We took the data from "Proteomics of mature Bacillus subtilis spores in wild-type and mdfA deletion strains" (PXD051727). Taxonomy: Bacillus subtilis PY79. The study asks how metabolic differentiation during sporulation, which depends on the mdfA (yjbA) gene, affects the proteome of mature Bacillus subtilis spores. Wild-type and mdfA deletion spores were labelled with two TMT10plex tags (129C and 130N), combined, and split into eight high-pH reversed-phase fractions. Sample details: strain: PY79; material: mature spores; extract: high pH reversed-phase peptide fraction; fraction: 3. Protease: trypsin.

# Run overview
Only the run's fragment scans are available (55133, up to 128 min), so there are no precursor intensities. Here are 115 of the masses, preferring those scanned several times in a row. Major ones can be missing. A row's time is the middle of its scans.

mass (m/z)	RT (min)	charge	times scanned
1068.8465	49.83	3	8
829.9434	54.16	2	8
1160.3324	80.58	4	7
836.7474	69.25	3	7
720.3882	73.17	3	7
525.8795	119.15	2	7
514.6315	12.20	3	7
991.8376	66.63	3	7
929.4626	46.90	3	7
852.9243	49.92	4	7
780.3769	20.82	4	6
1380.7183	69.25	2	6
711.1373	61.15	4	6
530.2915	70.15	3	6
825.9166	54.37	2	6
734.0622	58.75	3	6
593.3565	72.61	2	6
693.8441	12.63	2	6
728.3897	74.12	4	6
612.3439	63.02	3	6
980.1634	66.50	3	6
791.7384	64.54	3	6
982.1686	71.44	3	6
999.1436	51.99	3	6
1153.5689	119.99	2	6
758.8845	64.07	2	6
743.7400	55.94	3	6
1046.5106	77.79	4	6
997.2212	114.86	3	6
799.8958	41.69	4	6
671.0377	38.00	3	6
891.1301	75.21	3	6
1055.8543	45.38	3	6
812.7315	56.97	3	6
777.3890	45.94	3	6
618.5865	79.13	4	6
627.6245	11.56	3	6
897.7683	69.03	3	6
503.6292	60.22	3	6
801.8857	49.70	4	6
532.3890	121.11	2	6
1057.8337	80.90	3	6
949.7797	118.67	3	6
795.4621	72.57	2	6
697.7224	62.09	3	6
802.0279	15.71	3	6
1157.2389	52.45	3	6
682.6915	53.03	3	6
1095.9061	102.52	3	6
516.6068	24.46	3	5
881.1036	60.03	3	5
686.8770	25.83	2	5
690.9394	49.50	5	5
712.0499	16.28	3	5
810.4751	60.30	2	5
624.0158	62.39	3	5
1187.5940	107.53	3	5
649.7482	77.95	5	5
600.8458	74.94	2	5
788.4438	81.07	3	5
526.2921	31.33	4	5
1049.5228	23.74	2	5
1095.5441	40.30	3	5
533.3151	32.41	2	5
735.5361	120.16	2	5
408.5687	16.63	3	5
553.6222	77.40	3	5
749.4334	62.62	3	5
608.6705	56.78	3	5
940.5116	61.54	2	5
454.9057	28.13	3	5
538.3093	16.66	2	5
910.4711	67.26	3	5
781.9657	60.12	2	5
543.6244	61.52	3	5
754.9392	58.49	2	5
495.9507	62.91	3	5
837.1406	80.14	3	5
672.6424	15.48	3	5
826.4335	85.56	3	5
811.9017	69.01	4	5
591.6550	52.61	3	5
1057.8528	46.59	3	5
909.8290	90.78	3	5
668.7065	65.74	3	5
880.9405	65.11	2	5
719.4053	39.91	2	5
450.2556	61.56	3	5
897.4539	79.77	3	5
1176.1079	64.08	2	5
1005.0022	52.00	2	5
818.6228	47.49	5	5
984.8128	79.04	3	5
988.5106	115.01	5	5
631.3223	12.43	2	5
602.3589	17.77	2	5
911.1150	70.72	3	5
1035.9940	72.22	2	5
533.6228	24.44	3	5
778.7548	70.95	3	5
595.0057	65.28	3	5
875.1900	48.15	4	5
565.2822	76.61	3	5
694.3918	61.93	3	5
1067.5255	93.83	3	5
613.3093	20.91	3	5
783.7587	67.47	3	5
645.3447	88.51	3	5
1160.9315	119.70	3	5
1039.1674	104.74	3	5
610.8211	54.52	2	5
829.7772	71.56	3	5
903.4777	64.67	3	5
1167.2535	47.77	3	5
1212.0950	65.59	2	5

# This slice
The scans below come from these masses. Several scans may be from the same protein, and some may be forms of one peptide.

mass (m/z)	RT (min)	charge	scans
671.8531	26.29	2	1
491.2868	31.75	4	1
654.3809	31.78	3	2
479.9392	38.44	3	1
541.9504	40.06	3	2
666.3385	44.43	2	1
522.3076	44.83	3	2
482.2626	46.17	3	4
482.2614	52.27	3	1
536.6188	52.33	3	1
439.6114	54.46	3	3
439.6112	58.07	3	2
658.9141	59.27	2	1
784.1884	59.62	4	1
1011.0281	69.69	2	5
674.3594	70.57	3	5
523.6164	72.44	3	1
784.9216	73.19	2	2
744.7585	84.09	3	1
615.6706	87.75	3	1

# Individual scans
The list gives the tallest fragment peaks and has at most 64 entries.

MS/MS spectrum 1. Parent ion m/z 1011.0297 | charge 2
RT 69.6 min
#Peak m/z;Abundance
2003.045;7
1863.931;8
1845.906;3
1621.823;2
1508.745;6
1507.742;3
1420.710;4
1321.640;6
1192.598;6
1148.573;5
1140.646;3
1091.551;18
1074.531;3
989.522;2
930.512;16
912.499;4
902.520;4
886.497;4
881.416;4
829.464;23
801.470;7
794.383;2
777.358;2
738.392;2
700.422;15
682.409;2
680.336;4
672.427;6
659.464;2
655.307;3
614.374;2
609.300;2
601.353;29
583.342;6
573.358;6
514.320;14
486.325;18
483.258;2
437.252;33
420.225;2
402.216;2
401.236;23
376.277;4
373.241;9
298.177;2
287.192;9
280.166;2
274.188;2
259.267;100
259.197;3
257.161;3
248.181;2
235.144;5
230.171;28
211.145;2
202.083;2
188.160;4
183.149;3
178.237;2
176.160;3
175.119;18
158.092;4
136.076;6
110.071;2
Candidate peptides:
#1 (+229.16)-GNLSVETPLSNAGDYVR [firm, 99%]
From: Uncharacterized protein YcgI (ycgI, O31473)
Identified fragments:
175.119  y1
274.188  y2
437.252  y3
609.300  y5
680.336  y6
794.383  y7
881.416  y8
1091.551  y10
1192.598  y11
1321.640  y12
1420.710  y13
1507.742  y14
287.192  b1
401.236  b2
514.320  b3
601.353  b4
700.422  b5
829.464  b6
930.512  b7
1140.646  b9
158.092  y1-NH3
257.161  y2-NH3
420.225  y3-NH3
777.358  y7-NH3
1074.531  y10-NH3
583.342  b4-H2O
682.409  b5-H2O
912.499  b7-H2O
259.197  a1
373.241  a2
486.325  a3
573.358  a4
672.427  a5
801.470  a6
902.520  a7
183.149  internal PL-CO
202.083  internal SN
211.145  internal PL
280.166  internal PLS-H2O
298.177  internal PLS
483.258  internal PLSNA
136.076  immonium Y
230.171  cleaved tag

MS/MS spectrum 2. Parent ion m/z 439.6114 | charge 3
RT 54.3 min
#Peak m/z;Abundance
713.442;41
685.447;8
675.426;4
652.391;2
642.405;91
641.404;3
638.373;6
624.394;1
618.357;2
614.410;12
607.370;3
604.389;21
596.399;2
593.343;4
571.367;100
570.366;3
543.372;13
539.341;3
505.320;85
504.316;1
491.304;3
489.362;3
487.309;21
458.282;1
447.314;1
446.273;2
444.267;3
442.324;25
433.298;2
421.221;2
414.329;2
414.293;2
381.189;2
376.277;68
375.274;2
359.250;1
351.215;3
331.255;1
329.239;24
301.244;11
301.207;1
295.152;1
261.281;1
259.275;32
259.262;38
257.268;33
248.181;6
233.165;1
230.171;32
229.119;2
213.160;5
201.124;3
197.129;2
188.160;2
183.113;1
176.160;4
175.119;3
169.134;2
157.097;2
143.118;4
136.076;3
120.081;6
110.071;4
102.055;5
Candidate peptides:
#1 (+229.16)-VLEAAVEK(+229.16) [firm, 99%]
From: Isocitrate dehydrogenase [NADP] (icd, P39126)
Identified fragments:
376.277  y1
505.320  y2
604.389  y3
675.426  y4
329.239  b1
442.324  b2
571.367  b3
642.405  b4
713.442  b5
359.250  y1-NH3
487.309  y2-H2O
624.394  b4-H2O
301.244  a1
414.329  a2
543.372  a3
614.410  a4
685.447  a5
201.124  internal VE-CO
229.119  internal VE
102.055  immonium E
230.171  cleaved tag

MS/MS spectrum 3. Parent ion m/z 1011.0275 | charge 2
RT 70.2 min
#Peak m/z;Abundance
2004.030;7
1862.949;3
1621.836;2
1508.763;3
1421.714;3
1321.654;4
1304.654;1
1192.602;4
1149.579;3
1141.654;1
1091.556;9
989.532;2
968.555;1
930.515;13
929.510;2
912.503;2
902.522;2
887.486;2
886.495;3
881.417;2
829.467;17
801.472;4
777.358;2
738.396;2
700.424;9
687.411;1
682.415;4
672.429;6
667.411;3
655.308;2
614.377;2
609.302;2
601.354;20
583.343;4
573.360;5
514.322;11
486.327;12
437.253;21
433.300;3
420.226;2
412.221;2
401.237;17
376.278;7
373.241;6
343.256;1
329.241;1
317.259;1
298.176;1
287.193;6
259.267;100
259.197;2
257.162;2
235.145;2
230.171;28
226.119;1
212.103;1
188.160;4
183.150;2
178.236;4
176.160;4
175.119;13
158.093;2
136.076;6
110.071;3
The same precursor as scan 1. Shared peaks include scan 1's b7, y1, y3, y5, y8, y10, y11 and y12.
Candidate peptides:
#1 (+229.16)-GNLSVETPLSNAGDYVR [firm, 99%]
From: Uncharacterized protein YcgI (ycgI, O31473)
Identified fragments:
175.119  y1
437.253  y3
609.302  y5
881.417  y8
1091.556  y10
1192.602  y11
1321.654  y12
287.193  b1
401.237  b2
514.322  b3
601.354  b4
700.424  b5
829.467  b6
930.515  b7
158.093  y1-NH3
257.162  y2-NH3
420.226  y3-NH3
777.358  y7-NH3
583.343  b4-H2O
682.415  b5-H2O
912.503  b7-H2O
259.197  a1
373.241  a2
486.327  a3
573.360  a4
672.429  a5
801.472  a6
902.522  a7
298.176  internal PLS
412.221  internal PLSN
136.076  immonium Y
230.171  cleaved tag

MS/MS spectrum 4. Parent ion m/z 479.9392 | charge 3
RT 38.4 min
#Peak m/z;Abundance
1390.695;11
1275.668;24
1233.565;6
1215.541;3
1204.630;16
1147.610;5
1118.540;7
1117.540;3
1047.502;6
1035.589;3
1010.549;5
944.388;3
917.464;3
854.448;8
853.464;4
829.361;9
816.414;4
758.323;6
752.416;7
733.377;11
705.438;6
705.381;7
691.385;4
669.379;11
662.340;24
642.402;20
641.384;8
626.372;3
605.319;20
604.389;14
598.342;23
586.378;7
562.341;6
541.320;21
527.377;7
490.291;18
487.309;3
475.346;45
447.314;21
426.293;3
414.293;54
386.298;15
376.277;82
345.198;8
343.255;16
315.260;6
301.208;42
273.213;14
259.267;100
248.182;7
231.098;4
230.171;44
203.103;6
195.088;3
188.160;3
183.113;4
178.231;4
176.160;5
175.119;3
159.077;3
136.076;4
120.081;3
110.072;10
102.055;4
Candidate peptides:
#1 (+229.16)-LM(+15.99)DGATEVK(+229.16) [firm, 99%]
From: Isocitrate dehydrogenase [NADP] (icd, P39126)
Identified fragments:
376.277  y1
475.346  y2
604.389  y3
705.438  y4
343.255  b1
490.291  b2
605.319  b3
662.340  b4
733.377  b5
586.378  y3-H2O
426.293  b2-CH4SO
541.320  b3-CH4SO
598.342  b4-CH4SO
669.379  b5-CH4SO
816.414  b6-H2O
315.260  a1
705.381  a5
102.055  immonium E
230.171  cleaved tag

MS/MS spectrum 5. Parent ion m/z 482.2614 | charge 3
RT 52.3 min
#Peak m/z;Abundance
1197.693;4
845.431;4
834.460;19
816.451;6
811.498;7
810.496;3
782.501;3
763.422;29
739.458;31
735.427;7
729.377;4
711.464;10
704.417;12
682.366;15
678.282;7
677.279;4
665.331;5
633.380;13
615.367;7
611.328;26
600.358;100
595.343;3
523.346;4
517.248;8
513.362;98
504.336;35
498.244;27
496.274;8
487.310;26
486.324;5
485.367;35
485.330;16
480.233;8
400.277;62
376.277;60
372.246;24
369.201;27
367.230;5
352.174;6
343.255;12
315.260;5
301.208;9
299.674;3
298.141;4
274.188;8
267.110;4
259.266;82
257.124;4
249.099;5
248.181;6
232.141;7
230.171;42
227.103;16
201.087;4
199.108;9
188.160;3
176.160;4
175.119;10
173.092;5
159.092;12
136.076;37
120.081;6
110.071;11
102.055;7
Candidate peptides:
#1 (+229.16)-AAIDYAIEHGR [firm, 99%]
From: Isocitrate dehydrogenase [NADP] (icd, P39126)
Identified fragments:
175.119  y1
232.141  y2
369.201  y3
498.244  y4
611.328  y5
682.366  y6
845.431  y7
301.208  b1
372.246  b2
485.330  b3
600.358  b4
763.422  b5
834.460  b6
352.174  y3-NH3
480.233  y4-H2O
816.451  b6-H2O
735.427  a5
102.055  immonium E
110.071  immonium H
136.076  immonium Y
230.171  cleaved tag
Probably mixed in: (+229.16)-LGIPEAEQK(+229.16), 3+, precursor 481.63. Ions: y1 376.277, b2 400.277, y2 504.336, b3 513.362, y3 633.380, y4 704.417, b5 739.458, b6 810.496

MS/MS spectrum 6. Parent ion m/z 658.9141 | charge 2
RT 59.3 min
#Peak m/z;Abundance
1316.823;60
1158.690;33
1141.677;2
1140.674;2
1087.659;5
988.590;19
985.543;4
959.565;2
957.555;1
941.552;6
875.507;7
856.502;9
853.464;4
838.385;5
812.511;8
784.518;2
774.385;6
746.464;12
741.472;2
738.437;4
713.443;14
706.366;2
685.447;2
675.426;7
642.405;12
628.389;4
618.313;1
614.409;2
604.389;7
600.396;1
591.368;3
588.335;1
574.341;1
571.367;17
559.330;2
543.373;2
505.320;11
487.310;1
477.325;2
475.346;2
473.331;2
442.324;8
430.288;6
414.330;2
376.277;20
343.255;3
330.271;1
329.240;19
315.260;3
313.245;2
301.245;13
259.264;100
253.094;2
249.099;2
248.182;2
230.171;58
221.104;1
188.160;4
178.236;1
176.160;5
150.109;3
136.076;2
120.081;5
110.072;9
Same neutral mass as scan 2, at another charge, but 5 min later. Shared peaks include scan 2's b2, b3, b4, b5, y1, y2, y3 and y4.
Candidate peptides:
#1 (+229.16)-VLEAAVEK(+229.16) [firm, 99%]
From: Isocitrate dehydrogenase [NADP] (icd, P39126)
Identified fragments:
376.277  y1
505.320  y2
604.389  y3
675.426  y4
746.464  y5
875.507  y6
988.590  y7
329.240  b1
442.324  b2
571.367  b3
642.405  b4
713.443  b5
812.511  b6
941.552  b7
487.310  y2-H2O
301.245  a1
414.330  a2
543.373  a3
614.409  a4
685.447  a5
784.518  a6
1316.823  precursor
230.171  cleaved tag

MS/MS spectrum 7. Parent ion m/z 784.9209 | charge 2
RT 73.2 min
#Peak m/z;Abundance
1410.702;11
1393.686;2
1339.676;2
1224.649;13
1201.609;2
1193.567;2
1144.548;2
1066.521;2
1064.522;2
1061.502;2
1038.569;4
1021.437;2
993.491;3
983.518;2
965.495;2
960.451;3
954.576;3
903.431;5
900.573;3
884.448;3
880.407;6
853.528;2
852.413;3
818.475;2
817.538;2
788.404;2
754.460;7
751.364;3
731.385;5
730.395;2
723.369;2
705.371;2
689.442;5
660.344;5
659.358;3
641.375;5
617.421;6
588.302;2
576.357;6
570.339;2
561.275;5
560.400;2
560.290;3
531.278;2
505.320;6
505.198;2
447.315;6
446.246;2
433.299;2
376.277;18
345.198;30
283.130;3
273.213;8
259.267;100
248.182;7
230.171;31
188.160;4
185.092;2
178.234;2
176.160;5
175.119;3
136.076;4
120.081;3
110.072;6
Candidate peptides:
#1 (+229.16)-N(+0.98)WGYELAEK(+229.16) [firm, 99%]
From: Isocitrate dehydrogenase [NADP] (icd, P39126)
Identified fragments:
376.277  y1
505.320  y2
576.357  y3
689.442  y4
1038.569  y7
1224.649  y8
345.198  b1
531.278  b2
588.302  b3
751.364  b4
880.407  b5
993.491  b6
1064.522  b7
1193.567  b8
723.369  a4
852.413  a5
965.495  a6
136.076  immonium Y
230.171  cleaved tag

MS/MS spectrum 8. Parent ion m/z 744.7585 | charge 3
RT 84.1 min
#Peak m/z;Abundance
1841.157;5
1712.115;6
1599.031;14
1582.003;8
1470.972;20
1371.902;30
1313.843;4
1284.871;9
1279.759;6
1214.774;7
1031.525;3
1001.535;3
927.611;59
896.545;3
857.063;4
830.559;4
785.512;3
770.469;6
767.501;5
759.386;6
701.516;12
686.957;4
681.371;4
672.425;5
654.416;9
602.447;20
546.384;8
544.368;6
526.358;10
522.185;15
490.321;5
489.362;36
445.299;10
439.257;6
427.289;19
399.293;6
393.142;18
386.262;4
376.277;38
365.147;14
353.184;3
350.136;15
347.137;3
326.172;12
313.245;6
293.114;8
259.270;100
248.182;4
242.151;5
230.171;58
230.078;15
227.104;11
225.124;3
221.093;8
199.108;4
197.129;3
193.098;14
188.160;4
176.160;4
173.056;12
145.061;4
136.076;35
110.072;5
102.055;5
Candidate peptides:
#1 (+229.16)-VLDSAGSGDTEQIALGIK(+229.16) [tentative, 60%]
From: Cell wall-associated protease (wprA, P54423), if the peptide is right
Identified fragments:
376.277  y1
489.362  y2
546.384  y3
1031.525  b9
102.055  immonium E
230.171  cleaved tag

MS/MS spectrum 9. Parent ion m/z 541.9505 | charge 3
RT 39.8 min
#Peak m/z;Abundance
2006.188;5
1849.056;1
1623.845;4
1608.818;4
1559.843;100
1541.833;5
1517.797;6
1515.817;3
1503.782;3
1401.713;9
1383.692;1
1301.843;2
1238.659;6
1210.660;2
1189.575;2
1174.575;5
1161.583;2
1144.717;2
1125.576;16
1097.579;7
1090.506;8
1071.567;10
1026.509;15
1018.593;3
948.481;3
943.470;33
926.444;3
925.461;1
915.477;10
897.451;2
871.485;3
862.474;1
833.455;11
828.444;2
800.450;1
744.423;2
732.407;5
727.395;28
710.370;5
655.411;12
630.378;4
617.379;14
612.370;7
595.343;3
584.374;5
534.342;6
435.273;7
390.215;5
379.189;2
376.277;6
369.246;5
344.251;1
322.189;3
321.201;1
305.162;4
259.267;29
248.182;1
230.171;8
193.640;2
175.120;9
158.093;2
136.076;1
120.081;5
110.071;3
Candidate peptides:
#1 (+229.16)-RPEDTDM(+15.99)VIFR [firm, 99%]
From: Isocitrate dehydrogenase [NADP] (icd, P39126)
Identified fragments:
175.120  y1
322.189  y2
435.273  y3
534.342  y4
897.451  y7
193.640  b1²⁺
612.370  b3
727.395  b4
828.444  b5
943.470  b6
1090.506  b7
1189.575  b8
158.093  y1-NH3
305.162  y2-NH3
617.379  y5-CH4SO
732.407  y6-CH4SO
833.455  y7-CH4SO
948.481  y8-CH4SO
1174.575  y10-CH4SO
595.343  b3-NH3
710.370  b4-NH3
925.461  b6-H2O
926.444  b6-NH3
1026.509  b7-CH4SO
1125.576  b8-CH4SO
1238.659  b9-CH4SO
584.374  a3
800.450  a5
915.477  a6
1161.583  a8
1623.845  precursor
120.081  immonium F
230.171  cleaved tag

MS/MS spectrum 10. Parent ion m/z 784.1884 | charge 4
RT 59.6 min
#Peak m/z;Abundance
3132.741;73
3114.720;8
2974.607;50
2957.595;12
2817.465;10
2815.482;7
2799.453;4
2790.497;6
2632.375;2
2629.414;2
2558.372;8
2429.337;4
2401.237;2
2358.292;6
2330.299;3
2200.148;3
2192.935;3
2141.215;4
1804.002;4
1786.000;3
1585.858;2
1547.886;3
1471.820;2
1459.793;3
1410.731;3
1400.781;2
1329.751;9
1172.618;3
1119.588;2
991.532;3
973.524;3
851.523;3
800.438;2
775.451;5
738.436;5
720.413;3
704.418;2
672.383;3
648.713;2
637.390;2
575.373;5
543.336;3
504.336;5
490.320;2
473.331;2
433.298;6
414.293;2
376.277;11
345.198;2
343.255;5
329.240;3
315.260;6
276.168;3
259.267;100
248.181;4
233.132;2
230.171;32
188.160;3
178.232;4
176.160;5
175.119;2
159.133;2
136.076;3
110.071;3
Candidate peptides:
#1 (+229.16)-IAEEQGK(+229.16)DAANK(+229.16)AQSEAEAAGK(+229.16) via the M+1 peak [good, 90%]
Identified fragments:
376.277  y1
433.298  y2
504.336  y3
575.373  y4
704.418  y5
775.451  y6
991.532  y8
1119.588  y9
1547.886  y11
1804.002  y14
2790.497  y21
343.255  b1
414.293  b2
543.336  b3
672.383  b4
800.438  b5
1329.751  b8
1400.781  b9
1471.820  b10
1585.858  b11
2358.292  b16
2429.337  b17
2558.372  b18
2629.414  b19
973.524  y8-H2O
1172.618  y10-H2O
1786.000  y14-H2O
315.260  a1
2330.299  a16
3132.741  precursor
230.171  cleaved tag

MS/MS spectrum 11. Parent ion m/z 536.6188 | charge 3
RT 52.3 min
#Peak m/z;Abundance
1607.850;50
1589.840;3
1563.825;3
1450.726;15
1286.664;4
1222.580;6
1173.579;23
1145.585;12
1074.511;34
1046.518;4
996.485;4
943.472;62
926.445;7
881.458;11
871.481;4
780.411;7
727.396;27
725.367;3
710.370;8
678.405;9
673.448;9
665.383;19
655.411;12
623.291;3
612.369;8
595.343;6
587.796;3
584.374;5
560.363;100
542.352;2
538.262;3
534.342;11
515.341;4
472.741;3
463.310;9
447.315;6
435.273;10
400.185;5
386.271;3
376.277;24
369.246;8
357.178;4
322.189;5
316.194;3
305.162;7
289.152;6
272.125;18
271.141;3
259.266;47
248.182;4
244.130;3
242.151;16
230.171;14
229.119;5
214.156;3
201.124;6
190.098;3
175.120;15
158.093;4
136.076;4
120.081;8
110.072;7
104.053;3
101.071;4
Relative to scan 9, the neutral mass is about 16.00 Da lighter. Recurring here: that scan's b3, b4, b6, y1, y2, y3 and y4. Moved by the same mass: scan 9's b7 to 1074.511, b8 to 1173.579, y7 to 881.458.
Candidate peptides:
#1 (+229.16)-RPEDTDMVIFR [firm, 99%]
From: Isocitrate dehydrogenase [NADP] (icd, P39126)
Identified fragments:
175.120  y1
322.189  y2
435.273  y3
534.342  y4
665.383  y5
780.411  y6
881.458  y7
996.485  y8
1222.580  y10
386.271  b1
612.369  b3
727.396  b4
943.472  b6
1074.511  b7
1173.579  b8
1286.664  b9
158.093  y1-NH3
305.162  y2-NH3
595.343  b3-NH3
710.370  b4-NH3
926.445  b6-NH3
584.374  a3
1046.518  a7
1145.585  a8
1607.850  precursor
104.053  immonium M
120.081  immonium F
230.171  cleaved tag

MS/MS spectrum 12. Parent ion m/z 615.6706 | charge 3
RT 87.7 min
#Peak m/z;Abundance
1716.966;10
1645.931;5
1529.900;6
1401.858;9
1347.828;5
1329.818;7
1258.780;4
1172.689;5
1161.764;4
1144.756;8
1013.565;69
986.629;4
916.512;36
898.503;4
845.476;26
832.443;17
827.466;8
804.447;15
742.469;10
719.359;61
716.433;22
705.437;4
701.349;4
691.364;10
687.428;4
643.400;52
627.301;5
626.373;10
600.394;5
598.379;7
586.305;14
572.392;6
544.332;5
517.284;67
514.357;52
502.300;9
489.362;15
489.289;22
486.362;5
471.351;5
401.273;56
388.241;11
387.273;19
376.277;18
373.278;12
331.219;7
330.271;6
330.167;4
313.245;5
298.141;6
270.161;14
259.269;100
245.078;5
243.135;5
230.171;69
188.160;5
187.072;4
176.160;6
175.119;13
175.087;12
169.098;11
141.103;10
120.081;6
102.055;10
Candidate peptides:
#1 (+229.16)-TGEW(+15.99)LPAETLDVIR [good, 90%]
From: Isocitrate dehydrogenase [NADP] (icd, P39126)
Identified fragments:
175.119  y1
387.273  y3
502.300  y4
716.433  y6
845.476  y7
916.512  y8
1013.565  y9
331.219  b1
388.241  b2
517.284  b3
719.359  b4
832.443  b5
827.466  y7-H2O
898.503  y8-H2O
701.349  b4-H2O
489.289  a3
691.364  a4
804.447  a5
298.141  internal PAE
330.167  internal TLD
627.301  internal PAETLD
102.055  immonium E
230.171  cleaved tag

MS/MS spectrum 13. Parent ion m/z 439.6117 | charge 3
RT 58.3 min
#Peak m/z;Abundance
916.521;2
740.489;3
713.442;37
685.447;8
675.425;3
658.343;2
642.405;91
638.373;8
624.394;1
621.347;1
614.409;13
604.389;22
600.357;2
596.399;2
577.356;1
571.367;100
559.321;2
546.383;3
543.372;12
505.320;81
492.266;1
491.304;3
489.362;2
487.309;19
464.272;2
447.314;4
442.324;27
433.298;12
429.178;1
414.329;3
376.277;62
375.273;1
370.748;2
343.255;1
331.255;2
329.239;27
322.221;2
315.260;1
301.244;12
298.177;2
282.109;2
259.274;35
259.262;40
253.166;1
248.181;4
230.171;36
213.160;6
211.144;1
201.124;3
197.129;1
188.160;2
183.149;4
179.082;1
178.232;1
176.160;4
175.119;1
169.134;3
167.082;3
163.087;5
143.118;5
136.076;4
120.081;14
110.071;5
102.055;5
Same neutral mass as scan 6, at another charge. Recurring here: that scan's b2, b3, b4, b5, y1, y2, y3 and y4.
Candidate peptides:
#1 (+229.16)-VLEAAVEK(+229.16) [firm, 99%]
From: Isocitrate dehydrogenase [NADP] (icd, P39126)
Identified fragments:
376.277  y1
505.320  y2
253.166  y2²⁺
604.389  y3
675.425  y4
329.239  b1
442.324  b2
571.367  b3
642.405  b4
713.442  b5
487.309  y2-H2O
624.394  b4-H2O
301.244  a1
414.329  a2
543.372  a3
614.409  a4
685.447  a5
102.055  immonium E
230.171  cleaved tag

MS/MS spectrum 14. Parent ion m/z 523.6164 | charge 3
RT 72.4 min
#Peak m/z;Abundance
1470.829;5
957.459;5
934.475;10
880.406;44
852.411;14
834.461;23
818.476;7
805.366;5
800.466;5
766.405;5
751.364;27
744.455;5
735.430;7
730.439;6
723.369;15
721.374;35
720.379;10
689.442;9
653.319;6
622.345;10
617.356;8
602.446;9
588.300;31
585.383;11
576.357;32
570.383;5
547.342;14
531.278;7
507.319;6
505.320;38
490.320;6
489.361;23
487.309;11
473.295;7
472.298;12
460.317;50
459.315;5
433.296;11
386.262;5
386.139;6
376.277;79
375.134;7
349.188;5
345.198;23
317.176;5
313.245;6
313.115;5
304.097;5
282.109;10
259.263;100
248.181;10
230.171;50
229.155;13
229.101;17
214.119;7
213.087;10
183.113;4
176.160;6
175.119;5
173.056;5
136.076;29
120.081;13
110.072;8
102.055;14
The same neutral mass as scan 7, in a different charge state. The peaks in common include that scan's b2, b3, b4, b5, y1, y2, y3 and y4.
Candidate peptides:
#1 (+229.16)-N(+0.98)WGYELAEK(+229.16) [firm, 99%]
From: Isocitrate dehydrogenase [NADP] (icd, P39126)
Identified fragments:
376.277  y1
505.320  y2
576.357  y3
689.442  y4
345.198  b1
531.278  b2
588.300  b3
751.364  b4
880.406  b5
487.309  y2-H2O
800.466  y5-H2O
723.369  a4
852.411  a5
102.055  immonium E
136.076  immonium Y
230.171  cleaved tag

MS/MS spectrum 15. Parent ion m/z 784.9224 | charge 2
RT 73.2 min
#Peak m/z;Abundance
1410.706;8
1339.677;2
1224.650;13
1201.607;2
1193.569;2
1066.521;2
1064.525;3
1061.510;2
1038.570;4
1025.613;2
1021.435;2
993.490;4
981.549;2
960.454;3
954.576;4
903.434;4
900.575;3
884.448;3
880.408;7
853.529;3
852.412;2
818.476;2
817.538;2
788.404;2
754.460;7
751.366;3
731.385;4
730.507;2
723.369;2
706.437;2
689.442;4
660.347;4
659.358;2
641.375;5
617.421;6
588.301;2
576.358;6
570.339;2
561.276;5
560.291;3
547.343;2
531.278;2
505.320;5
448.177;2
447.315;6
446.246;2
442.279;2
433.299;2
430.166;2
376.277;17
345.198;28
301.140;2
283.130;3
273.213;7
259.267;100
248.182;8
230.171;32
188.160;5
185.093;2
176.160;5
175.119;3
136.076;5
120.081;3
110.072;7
Same neutral mass as scan 14, at another charge. The peaks in common include scan 14's b2, b3, b4, b5, y1, y2, y3 and y4.
Candidate peptides:
#1 (+229.16)-N(+0.98)WGYELAEK(+229.16) [firm, 99%]
From: Isocitrate dehydrogenase [NADP] (icd, P39126)
Identified fragments:
376.277  y1
505.320  y2
576.358  y3
689.442  y4
981.549  y6
1038.570  y7
1224.650  y8
345.198  b1
531.278  b2
588.301  b3
751.366  b4
880.408  b5
993.490  b6
1064.525  b7
1193.569  b8
723.369  a4
852.412  a5
136.076  immonium Y
230.171  cleaved tag

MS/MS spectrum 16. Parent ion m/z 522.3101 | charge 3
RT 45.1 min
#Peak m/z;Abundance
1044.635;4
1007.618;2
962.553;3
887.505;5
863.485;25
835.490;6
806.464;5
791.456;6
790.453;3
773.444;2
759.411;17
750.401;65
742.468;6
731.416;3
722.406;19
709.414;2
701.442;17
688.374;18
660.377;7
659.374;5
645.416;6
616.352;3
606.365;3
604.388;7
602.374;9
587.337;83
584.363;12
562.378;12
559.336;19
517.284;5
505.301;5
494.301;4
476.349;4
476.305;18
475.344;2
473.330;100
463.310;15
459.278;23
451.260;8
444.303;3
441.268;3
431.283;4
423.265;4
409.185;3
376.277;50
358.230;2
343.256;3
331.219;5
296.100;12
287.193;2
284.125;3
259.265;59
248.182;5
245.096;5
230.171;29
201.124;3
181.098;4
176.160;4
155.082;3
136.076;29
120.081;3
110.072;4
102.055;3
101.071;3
Candidate peptides:
#1 (+229.16)-TQQYIVEPK(+229.16) via the M+1 peak [firm, 99%]
From: Uncharacterized protein YcgI (ycgI, O31473)
Identified fragments:
376.277  y1
473.330  y2
602.374  y3
701.442  y4
331.219  b1
459.278  b2
587.337  b3
750.401  b4
863.485  b5
962.553  b6
584.363  y3-H2O
441.268  b2-H2O
431.283  a2
722.406  a4
835.490  a5
101.071  immonium Q
102.055  immonium E
136.076  immonium Y
230.171  cleaved tag

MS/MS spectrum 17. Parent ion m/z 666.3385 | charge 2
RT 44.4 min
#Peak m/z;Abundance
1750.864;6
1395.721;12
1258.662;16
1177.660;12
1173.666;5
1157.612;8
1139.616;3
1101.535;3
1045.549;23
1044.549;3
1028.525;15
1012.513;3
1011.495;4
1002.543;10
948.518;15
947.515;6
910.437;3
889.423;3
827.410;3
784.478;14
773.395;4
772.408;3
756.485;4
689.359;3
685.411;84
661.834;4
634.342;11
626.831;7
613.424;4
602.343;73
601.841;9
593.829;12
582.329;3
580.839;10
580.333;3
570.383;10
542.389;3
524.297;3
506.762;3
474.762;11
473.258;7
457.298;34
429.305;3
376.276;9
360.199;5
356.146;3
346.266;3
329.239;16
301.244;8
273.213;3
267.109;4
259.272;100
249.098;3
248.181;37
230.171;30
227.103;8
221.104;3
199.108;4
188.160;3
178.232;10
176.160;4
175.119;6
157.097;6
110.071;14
Candidate peptides: no peptide assigned

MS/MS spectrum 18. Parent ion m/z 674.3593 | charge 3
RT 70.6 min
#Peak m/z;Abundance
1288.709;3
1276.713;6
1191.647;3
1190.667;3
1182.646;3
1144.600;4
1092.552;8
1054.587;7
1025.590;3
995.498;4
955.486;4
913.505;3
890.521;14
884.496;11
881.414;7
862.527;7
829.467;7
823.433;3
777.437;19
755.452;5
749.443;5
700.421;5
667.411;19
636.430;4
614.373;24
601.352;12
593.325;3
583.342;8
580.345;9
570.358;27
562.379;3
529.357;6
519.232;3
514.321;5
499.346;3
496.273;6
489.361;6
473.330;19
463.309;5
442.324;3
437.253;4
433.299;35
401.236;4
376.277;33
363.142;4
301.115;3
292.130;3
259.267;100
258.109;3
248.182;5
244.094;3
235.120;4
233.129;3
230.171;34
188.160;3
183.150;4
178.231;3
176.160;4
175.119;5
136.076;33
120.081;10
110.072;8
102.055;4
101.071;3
Same neutral mass as scan 1, at another charge. Shared peaks include scan 1's b2, b3, b4, b5, b6, y1, y3 and y8.
Candidate peptides:
#1 (+229.16)-GNLSVETPLSNAGDYVR [good, 90%]
From: Uncharacterized protein YcgI (ycgI, O31473)
Identified fragments:
175.119  y1
437.253  y3
881.414  y8
401.236  b2
514.321  b3
601.352  b4
700.421  b5
829.467  b6
583.342  b4-H2O
102.055  immonium E
136.076  immonium Y
230.171  cleaved tag

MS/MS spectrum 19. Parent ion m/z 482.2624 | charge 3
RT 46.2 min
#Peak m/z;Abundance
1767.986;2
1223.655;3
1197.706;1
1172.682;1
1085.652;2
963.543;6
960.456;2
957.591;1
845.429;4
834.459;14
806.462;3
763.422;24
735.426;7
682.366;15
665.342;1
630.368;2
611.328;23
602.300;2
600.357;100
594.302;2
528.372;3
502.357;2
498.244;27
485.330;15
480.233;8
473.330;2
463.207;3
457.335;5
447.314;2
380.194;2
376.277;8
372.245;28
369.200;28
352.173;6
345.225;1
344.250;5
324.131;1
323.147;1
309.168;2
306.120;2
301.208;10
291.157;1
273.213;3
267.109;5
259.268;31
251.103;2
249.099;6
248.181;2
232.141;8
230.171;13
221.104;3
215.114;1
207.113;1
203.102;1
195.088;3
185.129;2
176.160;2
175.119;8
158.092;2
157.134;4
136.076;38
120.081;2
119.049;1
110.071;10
Same precursor as scan 5, but 6 min earlier. Recurring here: scan 5's b6, y1, y2, y3, y4, y5, y6 and y7.
Candidate peptides:
#1 (+229.16)-AAIDYAIEHGR [firm, 99%]
From: Isocitrate dehydrogenase [NADP] (icd, P39126)
Identified fragments:
175.119  y1
232.141  y2
369.200  y3
498.244  y4
611.328  y5
682.366  y6
845.429  y7
960.456  y8
301.208  b1
372.245  b2
485.330  b3
600.357  b4
763.422  b5
834.459  b6
158.092  y1-NH3
215.114  y2-NH3
352.173  y3-NH3
480.233  y4-H2O
594.302  y5-NH3
665.342  y6-NH3
273.213  a1
344.250  a2
457.335  a3
735.426  a5
806.462  a6
157.134  internal AI-CO
185.129  internal AI
195.088  internal HG
249.099  internal EH-H2O
267.109  internal EH
306.120  internal EHG-H2O
324.131  internal EHG
380.194  internal IEH
110.071  immonium H
136.076  immonium Y
230.171  cleaved tag

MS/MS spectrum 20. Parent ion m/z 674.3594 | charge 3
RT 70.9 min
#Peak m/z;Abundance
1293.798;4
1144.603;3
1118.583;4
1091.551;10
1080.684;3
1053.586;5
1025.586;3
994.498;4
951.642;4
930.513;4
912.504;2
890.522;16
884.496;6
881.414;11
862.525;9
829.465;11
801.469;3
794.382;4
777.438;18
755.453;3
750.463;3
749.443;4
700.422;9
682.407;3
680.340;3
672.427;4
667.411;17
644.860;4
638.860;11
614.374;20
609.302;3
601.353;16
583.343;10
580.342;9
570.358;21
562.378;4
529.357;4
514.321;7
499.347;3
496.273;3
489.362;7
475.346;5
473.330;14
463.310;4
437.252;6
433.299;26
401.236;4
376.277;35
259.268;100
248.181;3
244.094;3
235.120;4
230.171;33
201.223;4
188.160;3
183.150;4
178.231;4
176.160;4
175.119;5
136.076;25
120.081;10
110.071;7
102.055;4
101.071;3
Same precursor as scan 18 and at about the same time. The peaks in common include scan 18's b2, b3, b4, b5, b6, y1, y3 and y8.
Candidate peptides:
#1 (+229.16)-GNLSVETPLSNAGDYVR [good, 90%]
From: Uncharacterized protein YcgI (ycgI, O31473)
Identified fragments:
175.119  y1
437.252  y3
609.302  y5
680.340  y6
794.382  y7
881.414  y8
994.498  y9
1091.551  y10
401.236  b2
514.321  b3
601.353  b4
700.422  b5
829.465  b6
930.513  b7
583.343  b4-H2O
682.407  b5-H2O
912.504  b7-H2O
672.427  a5
801.469  a6
244.094  internal AGD
102.055  immonium E
136.076  immonium Y
230.171  cleaved tag

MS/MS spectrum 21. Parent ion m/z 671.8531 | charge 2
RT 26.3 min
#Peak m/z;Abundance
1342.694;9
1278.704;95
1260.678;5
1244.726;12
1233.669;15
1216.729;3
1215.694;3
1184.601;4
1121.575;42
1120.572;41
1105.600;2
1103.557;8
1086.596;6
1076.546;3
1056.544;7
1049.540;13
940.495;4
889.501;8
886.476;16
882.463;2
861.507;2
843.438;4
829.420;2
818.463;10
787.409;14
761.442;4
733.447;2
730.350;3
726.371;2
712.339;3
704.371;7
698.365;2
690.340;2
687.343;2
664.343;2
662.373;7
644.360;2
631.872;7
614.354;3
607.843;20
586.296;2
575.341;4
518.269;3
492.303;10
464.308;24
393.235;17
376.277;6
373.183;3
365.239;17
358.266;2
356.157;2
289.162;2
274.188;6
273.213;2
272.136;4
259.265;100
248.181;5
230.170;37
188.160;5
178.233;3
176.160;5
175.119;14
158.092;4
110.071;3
Candidate peptides:
#1 (+229.16)-YVM(+15.99)SVGATNR [firm, 99%]
From: Cell wall-associated protease (wprA, P54423)
Identified fragments:
175.119  y1
289.162  y2
518.269  y5
704.371  y7
393.235  b1
492.303  b2
726.371  b4
882.463  b6
158.092  y1-NH3
272.136  y2-NH3
373.183  y3-NH3
687.343  y7-NH3
787.409  y8-CH4SO
886.476  y9-CH4SO
575.341  b3-CH4SO
662.373  b4-CH4SO
761.442  b5-CH4SO
818.463  b6-CH4SO
889.501  b7-CH4SO
365.239  a1
464.308  a2
1342.694  precursor
230.170  cleaved tag

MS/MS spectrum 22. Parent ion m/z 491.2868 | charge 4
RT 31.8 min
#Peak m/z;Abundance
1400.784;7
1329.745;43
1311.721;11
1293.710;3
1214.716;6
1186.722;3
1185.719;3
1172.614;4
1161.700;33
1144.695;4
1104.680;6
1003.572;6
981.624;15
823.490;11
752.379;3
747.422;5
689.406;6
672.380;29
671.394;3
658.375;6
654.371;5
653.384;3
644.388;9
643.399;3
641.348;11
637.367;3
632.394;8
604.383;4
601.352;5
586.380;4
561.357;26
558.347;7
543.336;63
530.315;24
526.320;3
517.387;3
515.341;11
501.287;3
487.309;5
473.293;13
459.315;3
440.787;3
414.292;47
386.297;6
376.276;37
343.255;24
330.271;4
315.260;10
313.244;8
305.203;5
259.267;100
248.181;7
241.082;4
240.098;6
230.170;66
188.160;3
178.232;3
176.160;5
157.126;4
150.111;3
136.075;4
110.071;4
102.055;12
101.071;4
Candidate peptides:
#1 (+229.16)-IAEEQGK(+229.16)DAANK(+229.16) via the M+1 peak [good, 85%]
From: Isocitrate dehydrogenase [NADP] (icd, P39126)
Identified fragments:
376.276  y1
561.357  y3
632.394  y4
747.422  y5
1104.680  y6
1161.700  y7
343.255  b1
414.292  b2
543.336  b3
672.380  b4
1214.716  b7
1329.745  b8
1400.784  b9
473.293  y2-NH3
654.371  b4-H2O
315.260  a1
386.297  a2
515.341  a3
644.388  a4
1186.722  a7
530.315  internal GK(+229.16)D
601.352  internal GK(+229.16)DA
658.375  internal QGK(+229.16)D
101.071  immonium Q
102.055  immonium E
230.170  cleaved tag

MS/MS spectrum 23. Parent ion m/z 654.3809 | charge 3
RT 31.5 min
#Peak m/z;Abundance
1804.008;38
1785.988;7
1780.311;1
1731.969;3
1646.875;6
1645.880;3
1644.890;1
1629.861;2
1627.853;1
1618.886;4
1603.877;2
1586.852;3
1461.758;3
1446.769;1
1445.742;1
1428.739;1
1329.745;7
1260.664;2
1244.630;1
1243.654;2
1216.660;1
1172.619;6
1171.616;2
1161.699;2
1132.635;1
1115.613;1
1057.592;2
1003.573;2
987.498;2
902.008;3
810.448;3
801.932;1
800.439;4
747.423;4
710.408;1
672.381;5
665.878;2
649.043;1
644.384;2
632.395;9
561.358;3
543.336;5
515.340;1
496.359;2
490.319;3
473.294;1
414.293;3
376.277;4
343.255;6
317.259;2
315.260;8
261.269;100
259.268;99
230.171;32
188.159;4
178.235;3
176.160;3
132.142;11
Candidate peptides:
#1 (+229.16)-IAEEQGK(+229.16)DAANK(+229.16) [firm, 99%]
From: Isocitrate dehydrogenase [NADP] (icd, P39126)
Identified fragments:
376.277  y1
490.319  y2
561.358  y3
632.395  y4
747.423  y5
1161.699  y7
1618.886  y11
343.255  b1
414.293  b2
543.336  b3
672.381  b4
800.439  b5
1329.745  b8
473.294  y2-NH3
315.260  a1
515.340  a3
644.384  a4
230.171  cleaved tag

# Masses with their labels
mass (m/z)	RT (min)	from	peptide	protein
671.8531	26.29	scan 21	(+229.16)-YVM(+15.99)SVGATNR	wprA
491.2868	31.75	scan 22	(+229.16)-IAEEQGK(+229.16)DAANK(+229.16) via the M+1 peak	icd
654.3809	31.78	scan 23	(+229.16)-IAEEQGK(+229.16)DAANK(+229.16)	icd
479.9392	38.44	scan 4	(+229.16)-LM(+15.99)DGATEVK(+229.16)	icd
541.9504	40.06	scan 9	(+229.16)-RPEDTDM(+15.99)VIFR	icd
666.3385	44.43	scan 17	unassigned	-
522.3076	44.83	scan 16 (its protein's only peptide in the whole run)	(+229.16)-TQQYIVEPK(+229.16) via the M+1 peak	ycgI (rests on one peptide)
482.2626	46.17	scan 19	(+229.16)-AAIDYAIEHGR	icd
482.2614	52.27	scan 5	(+229.16)-AAIDYAIEHGR	icd
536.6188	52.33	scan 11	(+229.16)-RPEDTDMVIFR	icd
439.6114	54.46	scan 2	(+229.16)-VLEAAVEK(+229.16)	icd
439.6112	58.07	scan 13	(+229.16)-VLEAAVEK(+229.16)	icd
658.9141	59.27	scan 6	(+229.16)-VLEAAVEK(+229.16)	icd
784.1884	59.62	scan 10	(+229.16)-IAEEQGK(+229.16)DAANK(+229.16)AQSEAEAAGK(+229.16) via the M+1 peak	-
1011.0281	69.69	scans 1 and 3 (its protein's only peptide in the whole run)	(+229.16)-GNLSVETPLSNAGDYVR	ycgI (rests on one peptide)
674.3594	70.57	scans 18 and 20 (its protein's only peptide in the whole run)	(+229.16)-GNLSVETPLSNAGDYVR	ycgI (rests on one peptide)
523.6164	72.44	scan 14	(+229.16)-N(+0.98)WGYELAEK(+229.16)	icd
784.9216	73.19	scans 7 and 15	(+229.16)-N(+0.98)WGYELAEK(+229.16)	icd
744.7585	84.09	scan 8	(+229.16)-VLDSAGSGDTEQIALGIK(+229.16) (uncertain)	wprA, if the peptide is right
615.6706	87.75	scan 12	(+229.16)-TGEW(+15.99)LPAETLDVIR	icd

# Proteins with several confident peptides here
- Scans 1, 3, 16, 18 and 20: 2 peptides of Uncharacterized protein YcgI (ycgI, O31473). These scans cover residues 2-10 and 148-164 of its 198 residues.
- Scans 2, 4, 5, 6, 7, 9, 11, 12, 13, 14, 15, 19, 22 and 23: 7 peptides of Isocitrate dehydrogenase [NADP] (icd, P39126). These scans cover residues 41-48, 71-84, 134-144, 203-213, 234-242, 257-268 and 402-410 of its 423 residues.